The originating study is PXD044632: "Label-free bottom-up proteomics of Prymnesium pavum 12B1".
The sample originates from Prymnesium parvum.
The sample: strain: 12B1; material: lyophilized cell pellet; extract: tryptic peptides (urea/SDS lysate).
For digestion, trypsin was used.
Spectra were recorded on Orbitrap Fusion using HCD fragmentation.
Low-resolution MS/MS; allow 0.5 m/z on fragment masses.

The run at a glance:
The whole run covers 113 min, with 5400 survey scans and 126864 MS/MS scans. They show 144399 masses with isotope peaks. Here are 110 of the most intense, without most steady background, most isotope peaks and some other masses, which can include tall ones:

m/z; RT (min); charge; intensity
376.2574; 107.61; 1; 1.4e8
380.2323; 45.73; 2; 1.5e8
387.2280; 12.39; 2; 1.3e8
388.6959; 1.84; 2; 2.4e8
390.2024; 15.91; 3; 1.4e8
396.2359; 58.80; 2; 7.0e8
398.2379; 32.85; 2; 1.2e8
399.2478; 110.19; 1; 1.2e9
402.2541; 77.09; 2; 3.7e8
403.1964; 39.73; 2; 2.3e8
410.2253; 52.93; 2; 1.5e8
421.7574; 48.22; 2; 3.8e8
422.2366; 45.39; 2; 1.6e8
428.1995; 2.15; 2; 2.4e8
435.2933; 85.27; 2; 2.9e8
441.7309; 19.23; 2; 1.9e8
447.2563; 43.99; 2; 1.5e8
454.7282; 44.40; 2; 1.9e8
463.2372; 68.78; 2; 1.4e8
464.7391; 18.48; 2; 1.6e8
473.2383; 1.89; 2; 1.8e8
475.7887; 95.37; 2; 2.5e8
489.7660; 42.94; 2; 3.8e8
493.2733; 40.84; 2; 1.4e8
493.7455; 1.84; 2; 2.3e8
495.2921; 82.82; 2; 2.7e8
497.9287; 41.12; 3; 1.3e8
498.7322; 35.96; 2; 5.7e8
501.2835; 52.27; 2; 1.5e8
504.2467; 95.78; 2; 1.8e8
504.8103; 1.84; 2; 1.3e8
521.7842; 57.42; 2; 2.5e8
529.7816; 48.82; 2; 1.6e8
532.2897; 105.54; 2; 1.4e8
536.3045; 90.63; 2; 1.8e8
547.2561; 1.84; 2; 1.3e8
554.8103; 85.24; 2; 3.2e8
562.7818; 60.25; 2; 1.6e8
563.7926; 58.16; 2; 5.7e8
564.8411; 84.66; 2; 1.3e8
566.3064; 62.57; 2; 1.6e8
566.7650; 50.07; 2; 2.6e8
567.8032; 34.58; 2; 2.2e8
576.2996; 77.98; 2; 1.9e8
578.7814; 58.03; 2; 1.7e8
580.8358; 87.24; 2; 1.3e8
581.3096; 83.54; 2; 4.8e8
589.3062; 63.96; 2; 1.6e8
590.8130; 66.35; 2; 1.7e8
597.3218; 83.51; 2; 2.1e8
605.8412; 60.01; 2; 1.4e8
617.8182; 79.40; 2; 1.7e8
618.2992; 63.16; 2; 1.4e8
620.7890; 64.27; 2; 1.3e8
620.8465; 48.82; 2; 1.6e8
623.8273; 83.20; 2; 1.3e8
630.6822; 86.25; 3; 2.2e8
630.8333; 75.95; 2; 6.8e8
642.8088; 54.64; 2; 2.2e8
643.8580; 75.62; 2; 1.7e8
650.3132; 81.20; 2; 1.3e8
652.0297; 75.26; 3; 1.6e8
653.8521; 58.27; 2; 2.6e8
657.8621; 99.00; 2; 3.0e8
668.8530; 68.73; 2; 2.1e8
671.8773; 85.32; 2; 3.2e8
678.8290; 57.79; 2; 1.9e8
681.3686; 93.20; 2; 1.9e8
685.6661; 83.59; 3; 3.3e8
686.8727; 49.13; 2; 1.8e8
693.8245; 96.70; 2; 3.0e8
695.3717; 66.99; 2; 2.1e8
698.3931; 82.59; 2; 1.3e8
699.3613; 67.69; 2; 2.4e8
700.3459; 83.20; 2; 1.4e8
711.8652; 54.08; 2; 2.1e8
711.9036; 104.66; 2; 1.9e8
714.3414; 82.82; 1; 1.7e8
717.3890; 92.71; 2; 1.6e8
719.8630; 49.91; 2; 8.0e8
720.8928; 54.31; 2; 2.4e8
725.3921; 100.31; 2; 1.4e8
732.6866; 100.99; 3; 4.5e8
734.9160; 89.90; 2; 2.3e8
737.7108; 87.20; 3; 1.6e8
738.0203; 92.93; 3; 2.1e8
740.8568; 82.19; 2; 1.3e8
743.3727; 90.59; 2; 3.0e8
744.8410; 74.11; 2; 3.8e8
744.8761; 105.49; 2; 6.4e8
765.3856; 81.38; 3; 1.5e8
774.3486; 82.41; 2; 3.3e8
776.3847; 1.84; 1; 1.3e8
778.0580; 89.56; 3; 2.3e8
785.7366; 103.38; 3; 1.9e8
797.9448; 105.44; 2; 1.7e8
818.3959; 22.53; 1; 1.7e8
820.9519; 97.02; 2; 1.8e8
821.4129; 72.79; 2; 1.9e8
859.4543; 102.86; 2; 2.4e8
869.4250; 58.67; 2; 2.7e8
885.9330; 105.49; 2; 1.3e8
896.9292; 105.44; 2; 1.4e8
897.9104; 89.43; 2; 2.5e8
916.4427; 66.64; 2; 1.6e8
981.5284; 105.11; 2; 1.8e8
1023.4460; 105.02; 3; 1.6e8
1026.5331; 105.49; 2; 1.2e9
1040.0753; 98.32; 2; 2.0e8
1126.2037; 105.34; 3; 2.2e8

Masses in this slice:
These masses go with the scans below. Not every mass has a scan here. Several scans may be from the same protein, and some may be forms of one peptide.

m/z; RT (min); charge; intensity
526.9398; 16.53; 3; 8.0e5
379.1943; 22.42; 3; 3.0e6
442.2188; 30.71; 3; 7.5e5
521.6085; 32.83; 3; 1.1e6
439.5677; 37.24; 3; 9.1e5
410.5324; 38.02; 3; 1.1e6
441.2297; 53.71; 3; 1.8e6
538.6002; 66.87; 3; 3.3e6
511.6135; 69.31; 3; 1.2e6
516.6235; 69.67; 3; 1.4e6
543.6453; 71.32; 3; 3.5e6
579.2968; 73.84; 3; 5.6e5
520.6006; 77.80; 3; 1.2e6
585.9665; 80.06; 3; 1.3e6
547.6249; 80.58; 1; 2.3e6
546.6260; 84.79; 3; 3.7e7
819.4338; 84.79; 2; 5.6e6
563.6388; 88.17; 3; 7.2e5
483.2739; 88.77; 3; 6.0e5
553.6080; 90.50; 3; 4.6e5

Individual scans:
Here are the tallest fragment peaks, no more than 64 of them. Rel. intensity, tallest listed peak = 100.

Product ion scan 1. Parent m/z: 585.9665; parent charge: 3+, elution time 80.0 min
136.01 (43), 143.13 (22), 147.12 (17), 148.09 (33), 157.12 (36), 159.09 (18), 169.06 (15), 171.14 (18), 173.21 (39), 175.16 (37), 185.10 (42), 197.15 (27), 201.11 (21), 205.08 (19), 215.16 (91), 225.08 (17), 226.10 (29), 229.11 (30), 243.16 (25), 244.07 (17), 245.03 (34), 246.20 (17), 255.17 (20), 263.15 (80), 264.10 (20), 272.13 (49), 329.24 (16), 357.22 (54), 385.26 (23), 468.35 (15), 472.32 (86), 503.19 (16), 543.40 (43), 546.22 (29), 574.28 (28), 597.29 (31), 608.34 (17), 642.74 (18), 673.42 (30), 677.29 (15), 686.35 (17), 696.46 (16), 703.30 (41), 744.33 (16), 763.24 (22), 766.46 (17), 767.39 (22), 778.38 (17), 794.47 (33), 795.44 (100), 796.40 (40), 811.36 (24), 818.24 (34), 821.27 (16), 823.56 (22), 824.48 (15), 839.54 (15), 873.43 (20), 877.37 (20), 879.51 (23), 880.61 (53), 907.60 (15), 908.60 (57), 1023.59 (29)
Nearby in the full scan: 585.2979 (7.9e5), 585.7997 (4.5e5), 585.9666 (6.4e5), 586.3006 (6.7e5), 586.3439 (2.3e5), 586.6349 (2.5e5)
Plausible peptides:
1. ELPKLEEVDC(+57.02)ASLPR: 99%
Source protein: Thioredoxin domain-containing protein (AB1Y20_009091, A0AB34K0E3)
Peak annotations: 175.16 [y1], 272.13 [y2], 385.26 [y3], 472.32 [y4], 543.40 [y5], 703.30 [y6], 818.24 [y7], 243.16 [b2], 468.35 [b4], 839.54 [b7], 642.74 [b11++], 157.12 [y1-H2O], 255.17 [y2-NH3], 225.08 [b2-H2O], 677.29 [b12-H2O++], 215.16 [a2], 686.35 [b12++ or y6-NH3]

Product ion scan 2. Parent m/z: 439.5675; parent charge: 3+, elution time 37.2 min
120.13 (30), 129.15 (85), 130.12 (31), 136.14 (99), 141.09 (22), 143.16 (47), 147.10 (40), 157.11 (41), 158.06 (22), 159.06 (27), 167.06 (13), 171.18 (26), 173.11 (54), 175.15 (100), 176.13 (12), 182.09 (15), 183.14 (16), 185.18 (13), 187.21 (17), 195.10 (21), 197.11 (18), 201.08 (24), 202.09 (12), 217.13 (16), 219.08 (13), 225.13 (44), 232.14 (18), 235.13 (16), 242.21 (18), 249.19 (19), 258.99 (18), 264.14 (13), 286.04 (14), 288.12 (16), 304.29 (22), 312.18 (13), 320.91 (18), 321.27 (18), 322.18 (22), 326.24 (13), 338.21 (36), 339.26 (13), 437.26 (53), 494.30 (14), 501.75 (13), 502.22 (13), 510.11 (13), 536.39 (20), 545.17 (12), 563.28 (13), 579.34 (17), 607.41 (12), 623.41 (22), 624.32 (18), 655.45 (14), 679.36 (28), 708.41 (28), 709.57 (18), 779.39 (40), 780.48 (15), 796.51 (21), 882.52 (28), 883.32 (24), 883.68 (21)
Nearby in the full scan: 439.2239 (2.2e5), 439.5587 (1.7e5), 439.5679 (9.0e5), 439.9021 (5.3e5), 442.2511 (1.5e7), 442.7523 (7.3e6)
Plausible peptides:
1. LPSHSATSVVYR: 99%
Source protein: HotDog ACOT-type domain-containing protein (AB1Y20_022004, A0AB34JHP6)
Peak annotations: 175.15 [y1], 338.21 [y2], 437.26 [y3], 536.39 [y4], 623.41 [y5], 312.18 [y5++], 882.52 [y8], 157.11 [y1-H2O], 183.14 [a2], 494.30 [a5], 136.14 [imm Y]

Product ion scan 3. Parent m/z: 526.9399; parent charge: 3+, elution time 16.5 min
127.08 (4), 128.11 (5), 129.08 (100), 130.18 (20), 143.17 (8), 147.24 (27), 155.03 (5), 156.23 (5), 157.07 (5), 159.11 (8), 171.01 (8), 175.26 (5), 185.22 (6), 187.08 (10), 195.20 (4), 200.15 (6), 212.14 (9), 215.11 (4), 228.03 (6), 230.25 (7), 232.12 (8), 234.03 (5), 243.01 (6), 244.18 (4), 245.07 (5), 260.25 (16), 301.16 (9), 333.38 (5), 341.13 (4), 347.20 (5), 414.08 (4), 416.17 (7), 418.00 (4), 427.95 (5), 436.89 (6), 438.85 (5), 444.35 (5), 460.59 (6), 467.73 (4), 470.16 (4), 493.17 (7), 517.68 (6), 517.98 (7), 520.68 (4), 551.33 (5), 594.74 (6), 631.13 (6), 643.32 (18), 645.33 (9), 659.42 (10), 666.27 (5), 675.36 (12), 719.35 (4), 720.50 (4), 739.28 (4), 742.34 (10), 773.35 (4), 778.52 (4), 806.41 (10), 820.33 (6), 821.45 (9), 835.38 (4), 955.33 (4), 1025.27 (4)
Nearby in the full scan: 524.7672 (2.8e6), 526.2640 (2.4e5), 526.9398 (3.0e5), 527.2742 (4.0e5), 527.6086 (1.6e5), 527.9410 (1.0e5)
Plausible peptides:
1. TKADNDKM(+15.99)TNALIK: 99%
Source protein: Elongation factor G, mitochondrial (AB1Y20_018952, A0AB34JSS2)
Peak annotations: 147.24 [y1], 260.25 [y2], 187.08 [y3++], 444.35 [y4], 659.42 [y6], 806.41 [y7], 675.36 [y12++], 230.25 [b2], 301.16 [b3], 416.17 [b4], 645.33 [b6], 773.35 [b7], 129.08 [y1-H2O], 212.14 [b2-H2O]

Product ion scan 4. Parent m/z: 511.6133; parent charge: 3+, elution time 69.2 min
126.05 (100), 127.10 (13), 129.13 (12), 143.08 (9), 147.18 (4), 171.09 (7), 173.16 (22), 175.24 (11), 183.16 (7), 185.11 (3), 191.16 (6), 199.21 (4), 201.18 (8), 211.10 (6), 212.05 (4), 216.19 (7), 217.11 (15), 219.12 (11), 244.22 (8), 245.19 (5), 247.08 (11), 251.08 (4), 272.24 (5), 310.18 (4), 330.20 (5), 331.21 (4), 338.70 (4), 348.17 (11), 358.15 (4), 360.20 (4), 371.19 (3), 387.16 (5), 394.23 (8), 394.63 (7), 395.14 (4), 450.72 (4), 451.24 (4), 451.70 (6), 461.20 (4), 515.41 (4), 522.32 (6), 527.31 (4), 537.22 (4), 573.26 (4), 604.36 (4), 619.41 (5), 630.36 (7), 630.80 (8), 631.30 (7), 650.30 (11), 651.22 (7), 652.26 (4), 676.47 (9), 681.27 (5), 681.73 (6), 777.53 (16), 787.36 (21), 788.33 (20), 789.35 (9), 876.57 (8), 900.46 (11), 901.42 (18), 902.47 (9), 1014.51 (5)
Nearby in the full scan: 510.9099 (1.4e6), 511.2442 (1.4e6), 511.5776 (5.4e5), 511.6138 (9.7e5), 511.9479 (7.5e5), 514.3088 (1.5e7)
Plausible peptides:
1. FANNPLVTGPPHIR: 90%
Source protein: histidine kinase (AB1Y20_010543, A0AB34JSY6)
Peak annotations: 175.24 [y1], 522.32 [y4], 619.41 [y5], 676.47 [y6], 777.53 [y7], 876.57 [y8], 219.12 [b2], 201.18 [b2-H2O], 527.31 [b5-NH3], 191.16 [a2]

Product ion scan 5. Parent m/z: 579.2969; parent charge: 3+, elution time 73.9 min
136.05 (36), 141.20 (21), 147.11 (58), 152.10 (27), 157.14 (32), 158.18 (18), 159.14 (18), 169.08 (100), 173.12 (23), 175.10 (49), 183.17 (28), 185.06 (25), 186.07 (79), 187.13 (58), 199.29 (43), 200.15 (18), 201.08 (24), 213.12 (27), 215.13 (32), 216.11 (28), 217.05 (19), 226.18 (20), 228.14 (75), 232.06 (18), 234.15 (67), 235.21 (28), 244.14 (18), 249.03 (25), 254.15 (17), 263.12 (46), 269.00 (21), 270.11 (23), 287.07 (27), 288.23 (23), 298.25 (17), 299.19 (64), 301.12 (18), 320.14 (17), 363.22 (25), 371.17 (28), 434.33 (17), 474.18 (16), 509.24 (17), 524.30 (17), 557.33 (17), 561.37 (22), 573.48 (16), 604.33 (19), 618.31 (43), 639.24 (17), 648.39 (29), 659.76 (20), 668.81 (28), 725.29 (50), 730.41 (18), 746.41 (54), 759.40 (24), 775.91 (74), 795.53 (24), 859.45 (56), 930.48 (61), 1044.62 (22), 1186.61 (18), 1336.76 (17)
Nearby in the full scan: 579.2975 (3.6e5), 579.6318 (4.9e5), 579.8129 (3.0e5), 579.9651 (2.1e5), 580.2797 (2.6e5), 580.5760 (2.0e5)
Plausible peptides:
1. GQTIEEYRPDLSLSK: 99%
Source protein: t-SNARE coiled-coil homology domain-containing protein (AB1Y20_010987, A0AB34IP39)
Peak annotations: 147.11 [y1], 234.15 [y2], 434.33 [y4], 759.40 [y7], 604.33 [y10++], 1336.76 [y11], 668.81 [y11++], 725.29 [y12++], 775.91 [y13++], 186.07 [b2], 287.07 [b3], 795.53 [b14++], 169.08 [b2-NH3], 270.11 [b3-NH3], 573.48 [prec-H2O+++], 136.05 [imm Y]

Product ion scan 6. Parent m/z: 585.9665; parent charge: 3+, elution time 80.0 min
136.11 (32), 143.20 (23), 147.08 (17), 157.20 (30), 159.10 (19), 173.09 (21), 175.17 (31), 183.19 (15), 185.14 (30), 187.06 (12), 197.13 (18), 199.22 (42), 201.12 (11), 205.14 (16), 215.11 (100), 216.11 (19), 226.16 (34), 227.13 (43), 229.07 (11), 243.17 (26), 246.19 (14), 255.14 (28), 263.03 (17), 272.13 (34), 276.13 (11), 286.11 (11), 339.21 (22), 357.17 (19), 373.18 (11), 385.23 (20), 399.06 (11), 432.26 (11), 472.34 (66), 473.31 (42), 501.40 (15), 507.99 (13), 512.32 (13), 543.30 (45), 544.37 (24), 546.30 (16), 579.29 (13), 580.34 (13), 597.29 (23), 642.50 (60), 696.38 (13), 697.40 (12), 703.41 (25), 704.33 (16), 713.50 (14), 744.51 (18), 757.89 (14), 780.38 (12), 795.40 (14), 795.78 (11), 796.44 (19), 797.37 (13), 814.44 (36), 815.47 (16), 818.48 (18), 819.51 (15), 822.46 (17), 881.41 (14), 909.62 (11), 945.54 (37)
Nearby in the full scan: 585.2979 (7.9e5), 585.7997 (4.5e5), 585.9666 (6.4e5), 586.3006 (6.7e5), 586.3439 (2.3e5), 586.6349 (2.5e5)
The same precursor as scan 1 and at about the same time. Recurring here: that scan's b2, y1, y2, y3, y4, y5, y6 and y7.
Plausible peptides:
1. ELPKLEEVDC(+57.02)ASLPR: 98%
Source protein: Thioredoxin domain-containing protein (AB1Y20_009091, A0AB34K0E3)
Peak annotations: 175.17 [y1], 272.13 [y2], 385.23 [y3], 472.34 [y4], 543.30 [y5], 703.41 [y6], 818.48 [y7], 757.89 [y13++], 243.17 [b2], 157.20 [y1-H2O], 255.14 [y2-NH3], 215.11 [a2]

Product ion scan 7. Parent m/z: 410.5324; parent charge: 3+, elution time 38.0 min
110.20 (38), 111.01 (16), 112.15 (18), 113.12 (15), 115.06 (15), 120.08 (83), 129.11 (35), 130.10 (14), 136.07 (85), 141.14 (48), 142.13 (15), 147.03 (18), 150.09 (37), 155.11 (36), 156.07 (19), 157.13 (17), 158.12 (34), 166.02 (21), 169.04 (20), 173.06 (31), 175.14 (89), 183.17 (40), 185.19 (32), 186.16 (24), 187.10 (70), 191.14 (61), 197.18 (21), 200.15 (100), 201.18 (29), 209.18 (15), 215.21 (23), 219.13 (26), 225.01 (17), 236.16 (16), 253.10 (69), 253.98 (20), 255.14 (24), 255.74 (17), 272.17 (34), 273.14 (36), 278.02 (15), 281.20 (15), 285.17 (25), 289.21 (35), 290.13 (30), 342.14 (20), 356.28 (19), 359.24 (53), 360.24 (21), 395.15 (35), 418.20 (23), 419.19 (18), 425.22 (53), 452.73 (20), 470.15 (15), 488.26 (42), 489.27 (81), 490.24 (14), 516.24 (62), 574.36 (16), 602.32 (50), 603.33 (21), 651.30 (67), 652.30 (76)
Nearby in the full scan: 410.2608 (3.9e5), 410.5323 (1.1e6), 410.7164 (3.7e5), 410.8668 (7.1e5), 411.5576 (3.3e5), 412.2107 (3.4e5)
Plausible peptides:
1. NIVDHYESPR: 99%
Source protein: Iron-sulfur cluster assembly protein (AB1Y20_004087, A0AB34J8W4)
Peak annotations: 175.14 [y1], 272.17 [y2], 359.24 [y3], 488.26 [y4], 651.30 [y5], 395.15 [y6++], 255.14 [y2-NH3], 281.20 [b5-H2O++], 200.15 [a2], 110.20 [imm H], 136.07 [imm Y]

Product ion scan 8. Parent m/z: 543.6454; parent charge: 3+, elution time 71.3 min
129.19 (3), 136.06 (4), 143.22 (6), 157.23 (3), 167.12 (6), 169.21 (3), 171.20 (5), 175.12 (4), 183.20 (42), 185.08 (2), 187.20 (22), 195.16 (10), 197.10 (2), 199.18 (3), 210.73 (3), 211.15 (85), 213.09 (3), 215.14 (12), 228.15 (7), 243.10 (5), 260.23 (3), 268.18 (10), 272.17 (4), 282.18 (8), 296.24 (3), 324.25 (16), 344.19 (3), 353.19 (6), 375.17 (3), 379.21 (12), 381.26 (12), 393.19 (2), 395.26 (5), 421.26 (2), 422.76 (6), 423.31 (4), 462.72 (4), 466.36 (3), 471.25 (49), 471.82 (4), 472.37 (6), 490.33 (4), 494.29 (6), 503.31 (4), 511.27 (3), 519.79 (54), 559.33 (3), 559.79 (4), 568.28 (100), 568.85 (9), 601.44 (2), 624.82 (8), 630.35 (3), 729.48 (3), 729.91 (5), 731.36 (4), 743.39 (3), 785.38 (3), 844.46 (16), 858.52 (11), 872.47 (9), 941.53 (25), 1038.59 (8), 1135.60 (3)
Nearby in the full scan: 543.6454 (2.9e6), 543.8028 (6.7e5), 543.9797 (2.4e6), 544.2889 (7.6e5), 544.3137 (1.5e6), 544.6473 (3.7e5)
Plausible peptides:
1. VAPLIPPPPTSMRPR: 99%
Source protein: Pyruvate carboxylase (AB1Y20_000691, A0AB34K658)
Peak annotations: 175.12 [y1], 272.17 [y2], 559.33 [y4], 844.46 [y7], 422.76 [y7++], 282.18 [y7+++], 941.53 [y8], 471.25 [y8++], 1038.59 [y9], 519.79 [y9++], 1135.60 [y10], 568.28 [y10++], 379.21 [y10+++], 624.82 [y11++], 729.91 [y13++], 171.20 [b2], 268.18 [b3], 381.26 [b4], 494.29 [b5], 601.44 [b12++], 729.48 [y6-H2O], 143.22 [a2], 466.36 [a5]

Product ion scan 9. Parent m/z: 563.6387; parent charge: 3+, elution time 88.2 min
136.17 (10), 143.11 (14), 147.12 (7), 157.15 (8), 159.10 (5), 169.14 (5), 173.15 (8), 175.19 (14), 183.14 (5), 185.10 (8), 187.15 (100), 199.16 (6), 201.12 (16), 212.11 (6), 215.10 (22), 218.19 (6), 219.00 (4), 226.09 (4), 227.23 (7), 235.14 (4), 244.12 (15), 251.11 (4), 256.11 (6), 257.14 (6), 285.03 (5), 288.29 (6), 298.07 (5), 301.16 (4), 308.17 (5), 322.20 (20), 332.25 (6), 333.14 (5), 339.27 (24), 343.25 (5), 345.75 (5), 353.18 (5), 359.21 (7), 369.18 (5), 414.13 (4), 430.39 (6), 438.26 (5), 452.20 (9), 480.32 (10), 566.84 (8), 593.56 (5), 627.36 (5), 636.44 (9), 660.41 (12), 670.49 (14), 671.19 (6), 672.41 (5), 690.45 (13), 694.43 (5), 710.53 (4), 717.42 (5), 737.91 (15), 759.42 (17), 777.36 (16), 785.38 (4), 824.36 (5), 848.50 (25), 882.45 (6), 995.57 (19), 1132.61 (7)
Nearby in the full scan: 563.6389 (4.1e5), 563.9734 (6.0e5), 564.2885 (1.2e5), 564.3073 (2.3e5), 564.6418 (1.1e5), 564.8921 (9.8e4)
Plausible peptides:
1. TLATGLHFASPYAALR: 99%
Source protein: Glycosyltransferase 2-like domain-containing protein (AB1Y20_001576, A0AB34K8Q4)
Peak annotations: 175.19 [y1], 288.29 [y2], 430.39 [y4], 690.45 [y6], 345.75 [y6++], 777.36 [y7], 848.50 [y8], 995.57 [y9], 1132.61 [y10], 566.84 [y10++], 737.91 [y14++], 215.10 [b2], 694.43 [b7], 157.15 [y1-H2O], 759.42 [y7-H2O], 369.18 [b4-H2O], 187.15 [a2], 136.17 [imm Y]

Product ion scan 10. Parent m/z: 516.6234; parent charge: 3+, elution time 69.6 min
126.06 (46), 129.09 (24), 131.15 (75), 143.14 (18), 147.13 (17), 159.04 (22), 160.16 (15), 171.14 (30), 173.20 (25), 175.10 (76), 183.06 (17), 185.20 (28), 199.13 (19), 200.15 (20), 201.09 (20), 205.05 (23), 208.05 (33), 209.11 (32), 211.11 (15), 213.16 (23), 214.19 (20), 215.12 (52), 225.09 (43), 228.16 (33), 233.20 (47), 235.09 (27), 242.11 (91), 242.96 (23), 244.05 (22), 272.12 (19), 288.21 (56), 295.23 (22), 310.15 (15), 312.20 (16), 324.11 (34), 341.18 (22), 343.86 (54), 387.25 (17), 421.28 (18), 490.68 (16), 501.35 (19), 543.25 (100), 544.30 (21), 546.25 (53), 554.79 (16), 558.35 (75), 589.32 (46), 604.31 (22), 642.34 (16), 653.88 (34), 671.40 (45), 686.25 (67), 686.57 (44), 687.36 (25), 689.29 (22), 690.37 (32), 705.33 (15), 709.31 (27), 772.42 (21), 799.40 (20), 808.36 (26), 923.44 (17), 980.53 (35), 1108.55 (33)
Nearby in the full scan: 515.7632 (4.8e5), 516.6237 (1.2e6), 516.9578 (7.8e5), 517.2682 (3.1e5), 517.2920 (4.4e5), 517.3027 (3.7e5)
Plausible peptides:
1. LQVVQGDHLGNVLR: 99%
Source protein: Endothelin-converting enzyme 1 (AB1Y20_018229, A0AB34JNN3)
Peak annotations: 175.10 [y1], 288.21 [y2], 387.25 [y3], 501.35 [y4], 558.35 [y5], 671.40 [y6], 808.36 [y7], 923.44 [y8], 980.53 [y9], 490.68 [y9++], 1108.55 [y10], 554.79 [y10++], 604.31 [y11++], 653.88 [y12++], 242.11 [b2], 341.18 [b3], 225.09 [b2-NH3]

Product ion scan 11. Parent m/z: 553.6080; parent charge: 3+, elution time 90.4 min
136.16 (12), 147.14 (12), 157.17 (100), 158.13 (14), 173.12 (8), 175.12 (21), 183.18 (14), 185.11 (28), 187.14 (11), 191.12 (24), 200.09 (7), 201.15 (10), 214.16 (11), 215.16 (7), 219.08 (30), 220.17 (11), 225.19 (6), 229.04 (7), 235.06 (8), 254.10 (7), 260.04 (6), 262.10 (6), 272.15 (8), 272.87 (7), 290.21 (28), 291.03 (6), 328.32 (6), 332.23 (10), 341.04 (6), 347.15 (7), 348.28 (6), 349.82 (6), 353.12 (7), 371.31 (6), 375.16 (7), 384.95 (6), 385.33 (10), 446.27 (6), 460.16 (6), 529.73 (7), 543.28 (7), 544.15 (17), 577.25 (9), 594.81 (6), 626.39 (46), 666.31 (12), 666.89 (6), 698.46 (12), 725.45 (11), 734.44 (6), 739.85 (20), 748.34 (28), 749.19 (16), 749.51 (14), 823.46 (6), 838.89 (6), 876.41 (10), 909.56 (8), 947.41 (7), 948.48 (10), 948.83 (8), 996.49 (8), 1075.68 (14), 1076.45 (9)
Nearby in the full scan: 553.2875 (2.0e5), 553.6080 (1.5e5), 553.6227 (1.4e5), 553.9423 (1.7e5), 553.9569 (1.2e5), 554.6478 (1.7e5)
Plausible peptides:
1. AQQQQQARMEERR: 25%
2. M(+15.99)AASGPASPSSVAGLSPR: 10%
3. MPIHFVPYMPVDGR: 10%
More than one peptide fits the precursor and some of the fragments.
Peak annotations for the first candidate: 175.12 [y1], 460.16 [y3], 876.41 [y6], 947.41 [y7], 1075.68 [y8], 666.31 [y10++], 200.09 [b2], 328.32 [b3], 157.17 [y1-H2O]

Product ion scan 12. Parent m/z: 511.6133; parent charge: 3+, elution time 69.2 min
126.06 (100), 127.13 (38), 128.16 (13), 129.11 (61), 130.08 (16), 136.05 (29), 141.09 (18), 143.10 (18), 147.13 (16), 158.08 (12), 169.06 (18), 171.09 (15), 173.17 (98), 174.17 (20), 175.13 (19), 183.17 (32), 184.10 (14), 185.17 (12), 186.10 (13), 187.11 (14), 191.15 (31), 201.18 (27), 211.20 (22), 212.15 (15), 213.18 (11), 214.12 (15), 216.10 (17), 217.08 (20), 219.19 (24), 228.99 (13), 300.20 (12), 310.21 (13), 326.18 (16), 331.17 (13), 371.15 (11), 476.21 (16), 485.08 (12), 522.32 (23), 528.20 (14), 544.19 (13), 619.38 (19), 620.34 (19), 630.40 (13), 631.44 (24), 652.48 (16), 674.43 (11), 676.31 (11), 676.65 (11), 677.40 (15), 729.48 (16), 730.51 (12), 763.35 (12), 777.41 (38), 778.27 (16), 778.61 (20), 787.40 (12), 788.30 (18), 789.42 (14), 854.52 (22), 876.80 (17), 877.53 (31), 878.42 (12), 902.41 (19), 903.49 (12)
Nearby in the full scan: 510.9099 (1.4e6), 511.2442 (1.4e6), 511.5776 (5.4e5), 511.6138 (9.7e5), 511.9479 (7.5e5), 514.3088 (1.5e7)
Same precursor as scan 4 and at about the same time. Shared peaks include scan 4's b2, y1, y4, y5, y6 and y7.
Plausible peptides:
1. FANNPLVTGPPHIR: 99%
Source protein: histidine kinase (AB1Y20_010543, A0AB34JSY6)
Peak annotations: 175.13 [y1], 522.32 [y4], 619.38 [y5], 310.21 [y5++], 676.31 [y6], 777.41 [y7], 219.19 [b2], 158.08 [y1-NH3], 191.15 [a2], 544.19 [b5 or y10++], 778.27 [y7 M+1]

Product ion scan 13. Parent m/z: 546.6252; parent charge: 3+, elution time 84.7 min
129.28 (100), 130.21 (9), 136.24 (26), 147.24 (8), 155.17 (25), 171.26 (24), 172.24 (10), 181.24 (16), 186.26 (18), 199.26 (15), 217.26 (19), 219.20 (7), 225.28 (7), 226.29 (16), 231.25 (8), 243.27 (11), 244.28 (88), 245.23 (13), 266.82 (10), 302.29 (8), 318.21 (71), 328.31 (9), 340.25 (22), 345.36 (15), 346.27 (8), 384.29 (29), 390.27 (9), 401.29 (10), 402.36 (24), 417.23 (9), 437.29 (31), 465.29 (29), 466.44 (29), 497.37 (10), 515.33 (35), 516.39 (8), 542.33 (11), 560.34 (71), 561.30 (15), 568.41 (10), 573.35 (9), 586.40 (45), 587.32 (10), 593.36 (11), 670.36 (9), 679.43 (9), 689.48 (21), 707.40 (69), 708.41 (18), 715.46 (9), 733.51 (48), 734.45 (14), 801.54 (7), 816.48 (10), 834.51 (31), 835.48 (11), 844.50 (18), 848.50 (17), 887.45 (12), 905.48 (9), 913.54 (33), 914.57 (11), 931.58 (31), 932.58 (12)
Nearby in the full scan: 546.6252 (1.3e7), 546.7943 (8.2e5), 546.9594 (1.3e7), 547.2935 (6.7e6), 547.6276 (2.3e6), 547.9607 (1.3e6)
Plausible peptides:
1. GGKPGYFPTFALGTPK: 99%
Source protein: Uncharacterized protein (AB1Y20_023070, A0AB34JC28)
Peak annotations: 147.24 [y1], 244.28 [y2], 402.36 [y4], 515.33 [y5], 586.40 [y6], 733.51 [y7], 834.51 [y8], 931.58 [y9], 466.44 [y9++], 243.27 [b3], 340.25 [b4], 199.26 [b5++], 560.34 [b6], 707.40 [b7], 905.48 [b9], 384.29 [y4-H2O], 497.37 [y5-H2O], 568.41 [y6-H2O], 715.46 [y7-H2O], 225.28 [b3-H2O], 542.33 [b6-H2O], 887.45 [b9-H2O], 679.43 [a7], 345.36 [y3 or b7-H2O++], 136.24 [imm Y], 516.39 [y5 M+1], 561.30 [b6 M+1], 587.32 [y6 M+1], 708.41 [b7 M+1], 734.45 [y7 M+1], 835.48 [y8 M+1], 932.58 [y9 M+1]

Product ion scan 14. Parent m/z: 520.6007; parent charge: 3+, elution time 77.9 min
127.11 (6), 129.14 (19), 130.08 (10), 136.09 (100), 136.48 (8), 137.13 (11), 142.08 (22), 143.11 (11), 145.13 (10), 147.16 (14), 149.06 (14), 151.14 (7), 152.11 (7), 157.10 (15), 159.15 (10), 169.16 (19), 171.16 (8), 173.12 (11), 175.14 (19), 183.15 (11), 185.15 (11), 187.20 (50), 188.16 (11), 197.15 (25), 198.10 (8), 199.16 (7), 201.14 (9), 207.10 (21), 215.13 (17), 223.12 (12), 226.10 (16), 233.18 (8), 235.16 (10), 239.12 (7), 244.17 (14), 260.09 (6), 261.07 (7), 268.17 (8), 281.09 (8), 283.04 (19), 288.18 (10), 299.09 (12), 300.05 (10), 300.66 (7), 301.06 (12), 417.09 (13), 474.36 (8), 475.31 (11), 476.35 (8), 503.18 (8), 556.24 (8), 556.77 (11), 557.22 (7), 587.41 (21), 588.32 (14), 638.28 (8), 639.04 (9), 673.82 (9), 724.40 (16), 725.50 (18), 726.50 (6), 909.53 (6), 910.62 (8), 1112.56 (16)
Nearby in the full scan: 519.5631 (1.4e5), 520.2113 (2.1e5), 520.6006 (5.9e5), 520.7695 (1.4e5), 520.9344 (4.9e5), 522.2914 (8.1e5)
Plausible peptides:
1. LTAYSDGQHLWLR: 99%
Source protein: Altered inheritance of mitochondria protein 24, mitochondrial (AB1Y20_005680, A0AB34J4T9)
Peak annotations: 175.14 [y1], 288.18 [y2], 474.36 [y3], 587.41 [y4], 724.40 [y5], 909.53 [y7], 556.77 [y9++], 638.28 [y10++], 673.82 [y11++], 215.13 [b2], 157.10 [y1-H2O], 197.15 [b2-H2O], 268.17 [b3-H2O], 187.20 [a2], 136.09 [imm Y], 159.15 [imm W]

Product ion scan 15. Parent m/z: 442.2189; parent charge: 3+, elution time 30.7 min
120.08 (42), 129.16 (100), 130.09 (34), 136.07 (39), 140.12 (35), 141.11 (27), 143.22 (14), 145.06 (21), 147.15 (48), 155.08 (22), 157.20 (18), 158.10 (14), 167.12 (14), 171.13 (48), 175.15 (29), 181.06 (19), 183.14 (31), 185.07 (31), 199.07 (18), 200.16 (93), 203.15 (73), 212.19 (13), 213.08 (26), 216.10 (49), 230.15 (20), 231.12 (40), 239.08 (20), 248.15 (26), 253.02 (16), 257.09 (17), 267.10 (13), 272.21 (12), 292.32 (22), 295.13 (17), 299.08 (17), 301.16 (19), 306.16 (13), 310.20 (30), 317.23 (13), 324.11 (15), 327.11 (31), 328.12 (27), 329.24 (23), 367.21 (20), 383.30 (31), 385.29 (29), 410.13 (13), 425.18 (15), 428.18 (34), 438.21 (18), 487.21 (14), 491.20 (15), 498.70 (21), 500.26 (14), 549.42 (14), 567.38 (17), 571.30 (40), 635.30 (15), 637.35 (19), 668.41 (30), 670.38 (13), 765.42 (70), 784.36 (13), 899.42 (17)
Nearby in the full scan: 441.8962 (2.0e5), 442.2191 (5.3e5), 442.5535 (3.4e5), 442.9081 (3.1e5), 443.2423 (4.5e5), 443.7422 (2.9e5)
Plausible peptides:
1. NITPDNVADHTK: 99%
Source protein: Histone deacetylase (AB1Y20_019297, A0AB34JU83)
Peak annotations: 147.15 [y1], 248.15 [y2], 385.29 [y3], 500.26 [y4], 571.30 [y5], 670.38 [y6], 784.36 [y7], 899.42 [y8], 498.70 [y9++], 549.42 [y10++], 129.16 [y1-H2O], 230.15 [y2-H2O], 200.16 [a2], 301.16 [a3]

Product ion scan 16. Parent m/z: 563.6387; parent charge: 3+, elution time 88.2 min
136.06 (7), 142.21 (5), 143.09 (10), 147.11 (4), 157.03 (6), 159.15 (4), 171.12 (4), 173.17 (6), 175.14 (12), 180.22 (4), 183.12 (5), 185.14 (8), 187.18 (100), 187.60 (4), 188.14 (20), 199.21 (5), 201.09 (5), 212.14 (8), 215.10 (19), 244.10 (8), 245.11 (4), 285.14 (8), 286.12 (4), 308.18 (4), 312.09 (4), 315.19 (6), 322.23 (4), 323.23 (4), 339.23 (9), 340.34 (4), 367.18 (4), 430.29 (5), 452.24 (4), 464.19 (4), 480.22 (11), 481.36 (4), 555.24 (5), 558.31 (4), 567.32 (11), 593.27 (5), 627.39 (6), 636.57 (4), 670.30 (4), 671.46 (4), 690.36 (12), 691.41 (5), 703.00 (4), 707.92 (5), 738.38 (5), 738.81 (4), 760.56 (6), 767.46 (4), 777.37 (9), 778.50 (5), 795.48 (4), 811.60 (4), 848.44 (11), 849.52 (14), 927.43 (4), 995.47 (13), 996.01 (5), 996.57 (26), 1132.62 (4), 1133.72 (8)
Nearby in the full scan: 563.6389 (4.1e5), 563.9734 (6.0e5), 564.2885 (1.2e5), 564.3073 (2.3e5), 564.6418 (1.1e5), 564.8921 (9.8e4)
Same precursor as scan 9 and at about the same time. Shared peaks include scan 9's b2, y1, y4, y6, y7, y8, y9 and y10.
Plausible peptides:
1. TLATGLHFASPYAALR: 99%
Source protein: Glycosyltransferase 2-like domain-containing protein (AB1Y20_001576, A0AB34K8Q4)
Peak annotations: 175.14 [y1], 430.29 [y4], 593.27 [y5], 690.36 [y6], 777.37 [y7], 848.44 [y8], 995.47 [y9], 1132.62 [y10], 215.10 [b2], 157.03 [y1-H2O], 187.18 [a2], 136.06 [imm Y], 691.41 [y6 M+1], 778.50 [y7 M+1]

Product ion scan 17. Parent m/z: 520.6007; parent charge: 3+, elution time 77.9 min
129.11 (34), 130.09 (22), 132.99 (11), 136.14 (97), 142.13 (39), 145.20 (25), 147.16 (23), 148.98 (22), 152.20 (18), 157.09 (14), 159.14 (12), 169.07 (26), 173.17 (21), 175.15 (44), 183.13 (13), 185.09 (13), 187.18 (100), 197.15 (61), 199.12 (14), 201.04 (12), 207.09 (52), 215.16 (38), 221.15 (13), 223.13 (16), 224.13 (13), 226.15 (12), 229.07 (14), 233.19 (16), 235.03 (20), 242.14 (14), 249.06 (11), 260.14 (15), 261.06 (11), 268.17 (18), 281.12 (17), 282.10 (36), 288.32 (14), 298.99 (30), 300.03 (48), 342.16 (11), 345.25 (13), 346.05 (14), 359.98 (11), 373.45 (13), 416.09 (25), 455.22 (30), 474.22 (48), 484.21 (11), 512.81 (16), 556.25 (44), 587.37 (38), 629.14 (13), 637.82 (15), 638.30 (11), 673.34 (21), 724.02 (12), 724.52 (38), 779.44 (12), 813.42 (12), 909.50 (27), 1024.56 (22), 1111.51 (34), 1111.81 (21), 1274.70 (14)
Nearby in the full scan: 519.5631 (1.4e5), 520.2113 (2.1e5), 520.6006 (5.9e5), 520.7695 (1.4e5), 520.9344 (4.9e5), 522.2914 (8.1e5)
Same precursor as scan 14 and at about the same time. Recurring here: scan 14's y1, y2, y3, y4, y5, y7, y10++ and y11++.
Plausible peptides:
1. LTAYSDGQHLWLR: 99%
Source protein: Altered inheritance of mitochondria protein 24, mitochondrial (AB1Y20_005680, A0AB34J4T9)
Peak annotations: 175.15 [y1], 288.32 [y2], 474.22 [y3], 587.37 [y4], 724.52 [y5], 909.50 [y7], 455.22 [y7++], 1024.56 [y8], 512.81 [y8++], 1111.51 [y9], 556.25 [y9++], 1274.70 [y10], 637.82 [y10++], 673.34 [y11++], 724.02 [y12++], 215.16 [b2], 157.09 [y1-H2O], 197.15 [b2-H2O], 268.17 [b3-H2O], 187.18 [a2], 136.14 [imm Y], 159.14 [imm W]

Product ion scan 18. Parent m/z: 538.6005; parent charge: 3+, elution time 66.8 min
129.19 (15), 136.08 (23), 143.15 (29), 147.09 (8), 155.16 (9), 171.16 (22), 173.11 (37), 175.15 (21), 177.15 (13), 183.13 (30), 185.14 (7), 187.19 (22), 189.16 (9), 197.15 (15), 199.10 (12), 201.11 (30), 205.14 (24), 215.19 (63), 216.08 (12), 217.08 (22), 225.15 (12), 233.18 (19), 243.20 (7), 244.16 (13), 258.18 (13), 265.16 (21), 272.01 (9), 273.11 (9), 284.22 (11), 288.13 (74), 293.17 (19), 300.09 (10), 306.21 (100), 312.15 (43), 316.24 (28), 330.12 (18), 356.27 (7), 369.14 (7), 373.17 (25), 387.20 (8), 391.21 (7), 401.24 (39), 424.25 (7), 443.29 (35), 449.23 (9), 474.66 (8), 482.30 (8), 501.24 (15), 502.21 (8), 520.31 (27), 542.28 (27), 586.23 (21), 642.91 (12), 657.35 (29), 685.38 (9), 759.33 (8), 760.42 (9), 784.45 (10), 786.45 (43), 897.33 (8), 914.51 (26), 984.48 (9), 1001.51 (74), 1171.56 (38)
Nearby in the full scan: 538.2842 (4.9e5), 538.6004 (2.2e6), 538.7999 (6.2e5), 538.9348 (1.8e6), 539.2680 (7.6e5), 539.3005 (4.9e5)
Plausible peptides:
1. LSEIGLSQEDVHMR: 99%
Source protein: Pyruvate carboxylase (AB1Y20_000691, A0AB34K658)
Peak annotations: 175.15 [y1], 306.21 [y2], 542.28 [y4], 657.35 [y5], 786.45 [y6], 914.51 [y7], 1001.51 [y8], 1171.56 [y10], 391.21 [y10+++], 642.91 [y11++], 201.11 [b2], 330.12 [b3], 288.13 [y2-H2O], 897.33 [y7-NH3], 984.48 [y8-NH3], 183.13 [b2-H2O], 312.15 [b3-H2O], 482.30 [b5-H2O], 173.11 [a2], 443.29 [y3 or b4], 501.24 [y8++ or y13+++], 586.23 [y10++ or b11++]

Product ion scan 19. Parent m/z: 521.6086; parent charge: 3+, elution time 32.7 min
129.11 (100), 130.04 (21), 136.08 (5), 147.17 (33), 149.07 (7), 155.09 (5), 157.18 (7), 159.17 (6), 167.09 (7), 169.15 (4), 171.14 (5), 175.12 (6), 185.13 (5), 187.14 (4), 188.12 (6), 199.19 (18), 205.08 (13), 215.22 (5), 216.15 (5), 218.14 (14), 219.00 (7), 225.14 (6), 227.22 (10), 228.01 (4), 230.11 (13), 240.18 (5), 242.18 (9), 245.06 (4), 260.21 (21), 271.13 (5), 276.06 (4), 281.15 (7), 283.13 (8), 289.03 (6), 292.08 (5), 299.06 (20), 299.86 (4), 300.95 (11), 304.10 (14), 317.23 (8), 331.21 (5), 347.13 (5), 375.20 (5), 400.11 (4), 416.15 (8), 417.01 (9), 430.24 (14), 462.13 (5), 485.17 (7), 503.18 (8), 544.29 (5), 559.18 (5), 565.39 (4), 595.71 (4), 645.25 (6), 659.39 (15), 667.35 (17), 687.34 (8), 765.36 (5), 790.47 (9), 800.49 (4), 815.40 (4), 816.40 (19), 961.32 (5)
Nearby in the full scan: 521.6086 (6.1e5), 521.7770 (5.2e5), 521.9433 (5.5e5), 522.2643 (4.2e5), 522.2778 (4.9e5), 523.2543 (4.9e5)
Compared with scan 3, the neutral mass is about 15.99 Da lighter. Recurring here: that scan's b2, b4, b6, y1, y2, y3++ and y6. Moved by the same mass, divided by the ion's charge: scan 3's y7 to 790.47, y12++ to 667.35.
Plausible peptides:
1. TKADNDKMTNALIK: 99%
Source protein: Elongation factor G, mitochondrial (AB1Y20_018952, A0AB34JSS2)
Peak annotations: 147.17 [y1], 260.21 [y2], 187.14 [y3++], 659.39 [y6], 790.47 [y7], 667.35 [y12++], 230.11 [b2], 416.15 [b4], 645.25 [b6], 503.18 [b9++], 129.11 [y1-H2O], 242.18 [y2-H2O], 283.13 [b3-H2O]

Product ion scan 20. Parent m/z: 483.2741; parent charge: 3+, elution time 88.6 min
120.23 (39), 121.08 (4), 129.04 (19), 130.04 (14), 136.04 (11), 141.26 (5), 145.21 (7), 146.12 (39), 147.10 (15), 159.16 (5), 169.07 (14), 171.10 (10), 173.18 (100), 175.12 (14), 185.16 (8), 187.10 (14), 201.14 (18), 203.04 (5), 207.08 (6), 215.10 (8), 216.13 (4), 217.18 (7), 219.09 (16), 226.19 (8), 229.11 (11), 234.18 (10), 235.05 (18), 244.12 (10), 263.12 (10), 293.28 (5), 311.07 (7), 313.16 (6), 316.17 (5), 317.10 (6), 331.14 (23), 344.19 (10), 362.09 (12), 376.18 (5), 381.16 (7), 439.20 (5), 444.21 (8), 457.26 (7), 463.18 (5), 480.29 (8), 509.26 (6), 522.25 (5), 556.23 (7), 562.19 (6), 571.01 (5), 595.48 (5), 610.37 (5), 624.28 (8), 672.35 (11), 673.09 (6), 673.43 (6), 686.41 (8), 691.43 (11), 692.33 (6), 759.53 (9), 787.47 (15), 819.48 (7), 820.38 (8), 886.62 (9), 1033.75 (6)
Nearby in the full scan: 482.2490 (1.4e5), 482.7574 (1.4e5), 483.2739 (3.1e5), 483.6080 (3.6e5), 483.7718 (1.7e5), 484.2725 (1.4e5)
Plausible peptides:
1. SLVDFVTNKLPSK: 99%
Source protein: Thioredoxin domain-containing protein (AB1Y20_009091, A0AB34K0E3)
Peak annotations: 147.10 [y1], 234.18 [y2], 444.21 [y4], 686.41 [y6], 344.19 [y6++], 787.47 [y7], 263.12 [y7+++], 886.62 [y8], 1033.75 [y9], 624.28 [y11++], 201.14 [b2], 562.19 [b5], 129.04 [y1-H2O], 217.18 [y2-NH3], 313.16 [y3-H2O], 173.18 [a2], 331.14 [y3 or b6++], 672.35 [y12-NH3++ or y12-H2O++], 120.23 [imm F]

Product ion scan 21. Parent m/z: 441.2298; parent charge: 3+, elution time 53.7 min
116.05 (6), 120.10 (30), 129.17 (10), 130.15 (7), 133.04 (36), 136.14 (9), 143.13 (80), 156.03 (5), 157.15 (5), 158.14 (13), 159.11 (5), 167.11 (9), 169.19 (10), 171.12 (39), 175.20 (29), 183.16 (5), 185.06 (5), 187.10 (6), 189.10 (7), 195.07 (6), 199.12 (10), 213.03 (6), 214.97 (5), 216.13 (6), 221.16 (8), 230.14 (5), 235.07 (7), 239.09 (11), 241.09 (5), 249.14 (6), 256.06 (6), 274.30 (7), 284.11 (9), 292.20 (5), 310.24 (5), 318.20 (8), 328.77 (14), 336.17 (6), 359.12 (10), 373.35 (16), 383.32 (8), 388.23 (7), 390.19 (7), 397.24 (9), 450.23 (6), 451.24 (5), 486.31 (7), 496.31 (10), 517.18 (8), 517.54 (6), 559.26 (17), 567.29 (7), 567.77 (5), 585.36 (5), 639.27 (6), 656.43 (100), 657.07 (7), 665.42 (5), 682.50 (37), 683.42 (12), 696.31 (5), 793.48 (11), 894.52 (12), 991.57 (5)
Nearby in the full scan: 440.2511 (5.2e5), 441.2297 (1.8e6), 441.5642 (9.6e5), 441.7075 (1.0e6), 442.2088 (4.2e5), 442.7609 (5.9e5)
Plausible peptides:
1. AVC(+57.02)PTHPWVVR: 99%
Source protein: Coatomer subunit epsilon (AB1Y20_017962, A0AB34JQQ5)
Peak annotations: 175.20 [y1], 274.30 [y2], 373.35 [y3], 559.26 [y4], 656.43 [y5], 328.77 [y5++], 793.48 [y6], 397.24 [y6++], 894.52 [y7], 991.57 [y8], 496.31 [y8++], 171.12 [b2], 158.14 [y1-NH3], 143.13 [a2]

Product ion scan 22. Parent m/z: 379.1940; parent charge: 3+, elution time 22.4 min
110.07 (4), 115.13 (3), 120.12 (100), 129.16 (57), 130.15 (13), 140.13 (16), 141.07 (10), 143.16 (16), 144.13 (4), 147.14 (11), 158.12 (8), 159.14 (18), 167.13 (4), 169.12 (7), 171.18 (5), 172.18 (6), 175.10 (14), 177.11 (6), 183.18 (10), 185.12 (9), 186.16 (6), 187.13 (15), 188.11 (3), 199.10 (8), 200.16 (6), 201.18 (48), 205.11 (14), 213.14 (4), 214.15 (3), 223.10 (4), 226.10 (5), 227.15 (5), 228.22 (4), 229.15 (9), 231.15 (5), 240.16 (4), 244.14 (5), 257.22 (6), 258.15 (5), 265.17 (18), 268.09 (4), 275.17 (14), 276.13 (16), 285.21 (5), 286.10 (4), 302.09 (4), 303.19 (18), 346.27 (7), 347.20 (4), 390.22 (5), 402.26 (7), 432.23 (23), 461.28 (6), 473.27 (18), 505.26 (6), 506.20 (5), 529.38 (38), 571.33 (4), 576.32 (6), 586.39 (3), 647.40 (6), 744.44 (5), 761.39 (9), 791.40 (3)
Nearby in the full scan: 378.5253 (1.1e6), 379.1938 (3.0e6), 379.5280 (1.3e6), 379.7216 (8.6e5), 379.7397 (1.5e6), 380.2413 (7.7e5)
Plausible peptides:
1. FGAVNADDAKK: 99%
Source protein: Thioredoxin domain-containing protein (AB1Y20_009091, A0AB34K0E3)
Peak annotations: 147.14 [y1], 275.17 [y2], 346.27 [y3], 461.28 [y4], 576.32 [y5], 647.40 [y6], 761.39 [y7], 205.11 [b2], 276.13 [b3], 129.16 [y1-H2O], 257.22 [y2-H2O], 187.13 [b2-H2O], 177.11 [a2], 120.12 [imm F]

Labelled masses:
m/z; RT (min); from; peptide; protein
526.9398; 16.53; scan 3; TKADNDKM(+15.99)TNALIK; Elongation factor G, mitochondrial (A0AB34JSS2)
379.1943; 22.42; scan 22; FGAVNADDAKK; Thioredoxin domain-containing protein (A0AB34K0E3)
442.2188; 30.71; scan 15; NITPDNVADHTK; Histone deacetylase (A0AB34JU83)
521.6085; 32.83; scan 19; TKADNDKMTNALIK; Elongation factor G, mitochondrial (A0AB34JSS2)
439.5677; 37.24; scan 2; LPSHSATSVVYR; HotDog ACOT-type domain-containing protein (A0AB34JHP6)
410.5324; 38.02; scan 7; NIVDHYESPR; Iron-sulfur cluster assembly protein (A0AB34J8W4)
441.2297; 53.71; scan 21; AVC(+57.02)PTHPWVVR; Coatomer subunit epsilon (A0AB34JQQ5)
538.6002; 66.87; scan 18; LSEIGLSQEDVHMR; Pyruvate carboxylase (A0AB34K658)
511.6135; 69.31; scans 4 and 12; FANNPLVTGPPHIR; histidine kinase (A0AB34JSY6)
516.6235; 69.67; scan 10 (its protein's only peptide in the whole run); LQVVQGDHLGNVLR; Endothelin-converting enzyme 1 (A0AB34JNN3) (rests on one peptide)
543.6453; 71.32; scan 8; VAPLIPPPPTSMRPR; Pyruvate carboxylase (A0AB34K658)
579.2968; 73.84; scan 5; GQTIEEYRPDLSLSK; t-SNARE coiled-coil homology domain-containing protein (A0AB34IP39)
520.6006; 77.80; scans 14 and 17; LTAYSDGQHLWLR; Altered inheritance of mitochondria protein 24, mitochondrial (A0AB34J4T9)
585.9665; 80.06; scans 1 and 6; ELPKLEEVDC(+57.02)ASLPR; Thioredoxin domain-containing protein (A0AB34K0E3)
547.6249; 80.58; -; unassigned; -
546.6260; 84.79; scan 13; GGKPGYFPTFALGTPK; Uncharacterized protein (A0AB34JC28)
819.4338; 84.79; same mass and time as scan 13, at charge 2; GGKPGYFPTFALGTPK; Uncharacterized protein (A0AB34JC28)
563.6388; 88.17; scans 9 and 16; TLATGLHFASPYAALR; Glycosyltransferase 2-like domain-containing protein (A0AB34K8Q4)
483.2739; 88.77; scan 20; SLVDFVTNKLPSK; Thioredoxin domain-containing protein (A0AB34K0E3)
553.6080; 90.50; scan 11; AQQQQQARMEERR (only a guess); -

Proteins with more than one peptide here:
- Scans 1, 6, 20 and 22: 3 peptides of Thioredoxin domain-containing protein (AB1Y20_009091, A0AB34K0E3). These scans cover residues 86-96, 140-152 and 648-662 of its 774 residues.
- Scans 8 and 18: 2 peptides of Pyruvate carboxylase (AB1Y20_000691, A0AB34K658). These scans cover residues 370-383 and 542-556 of its 1194 residues.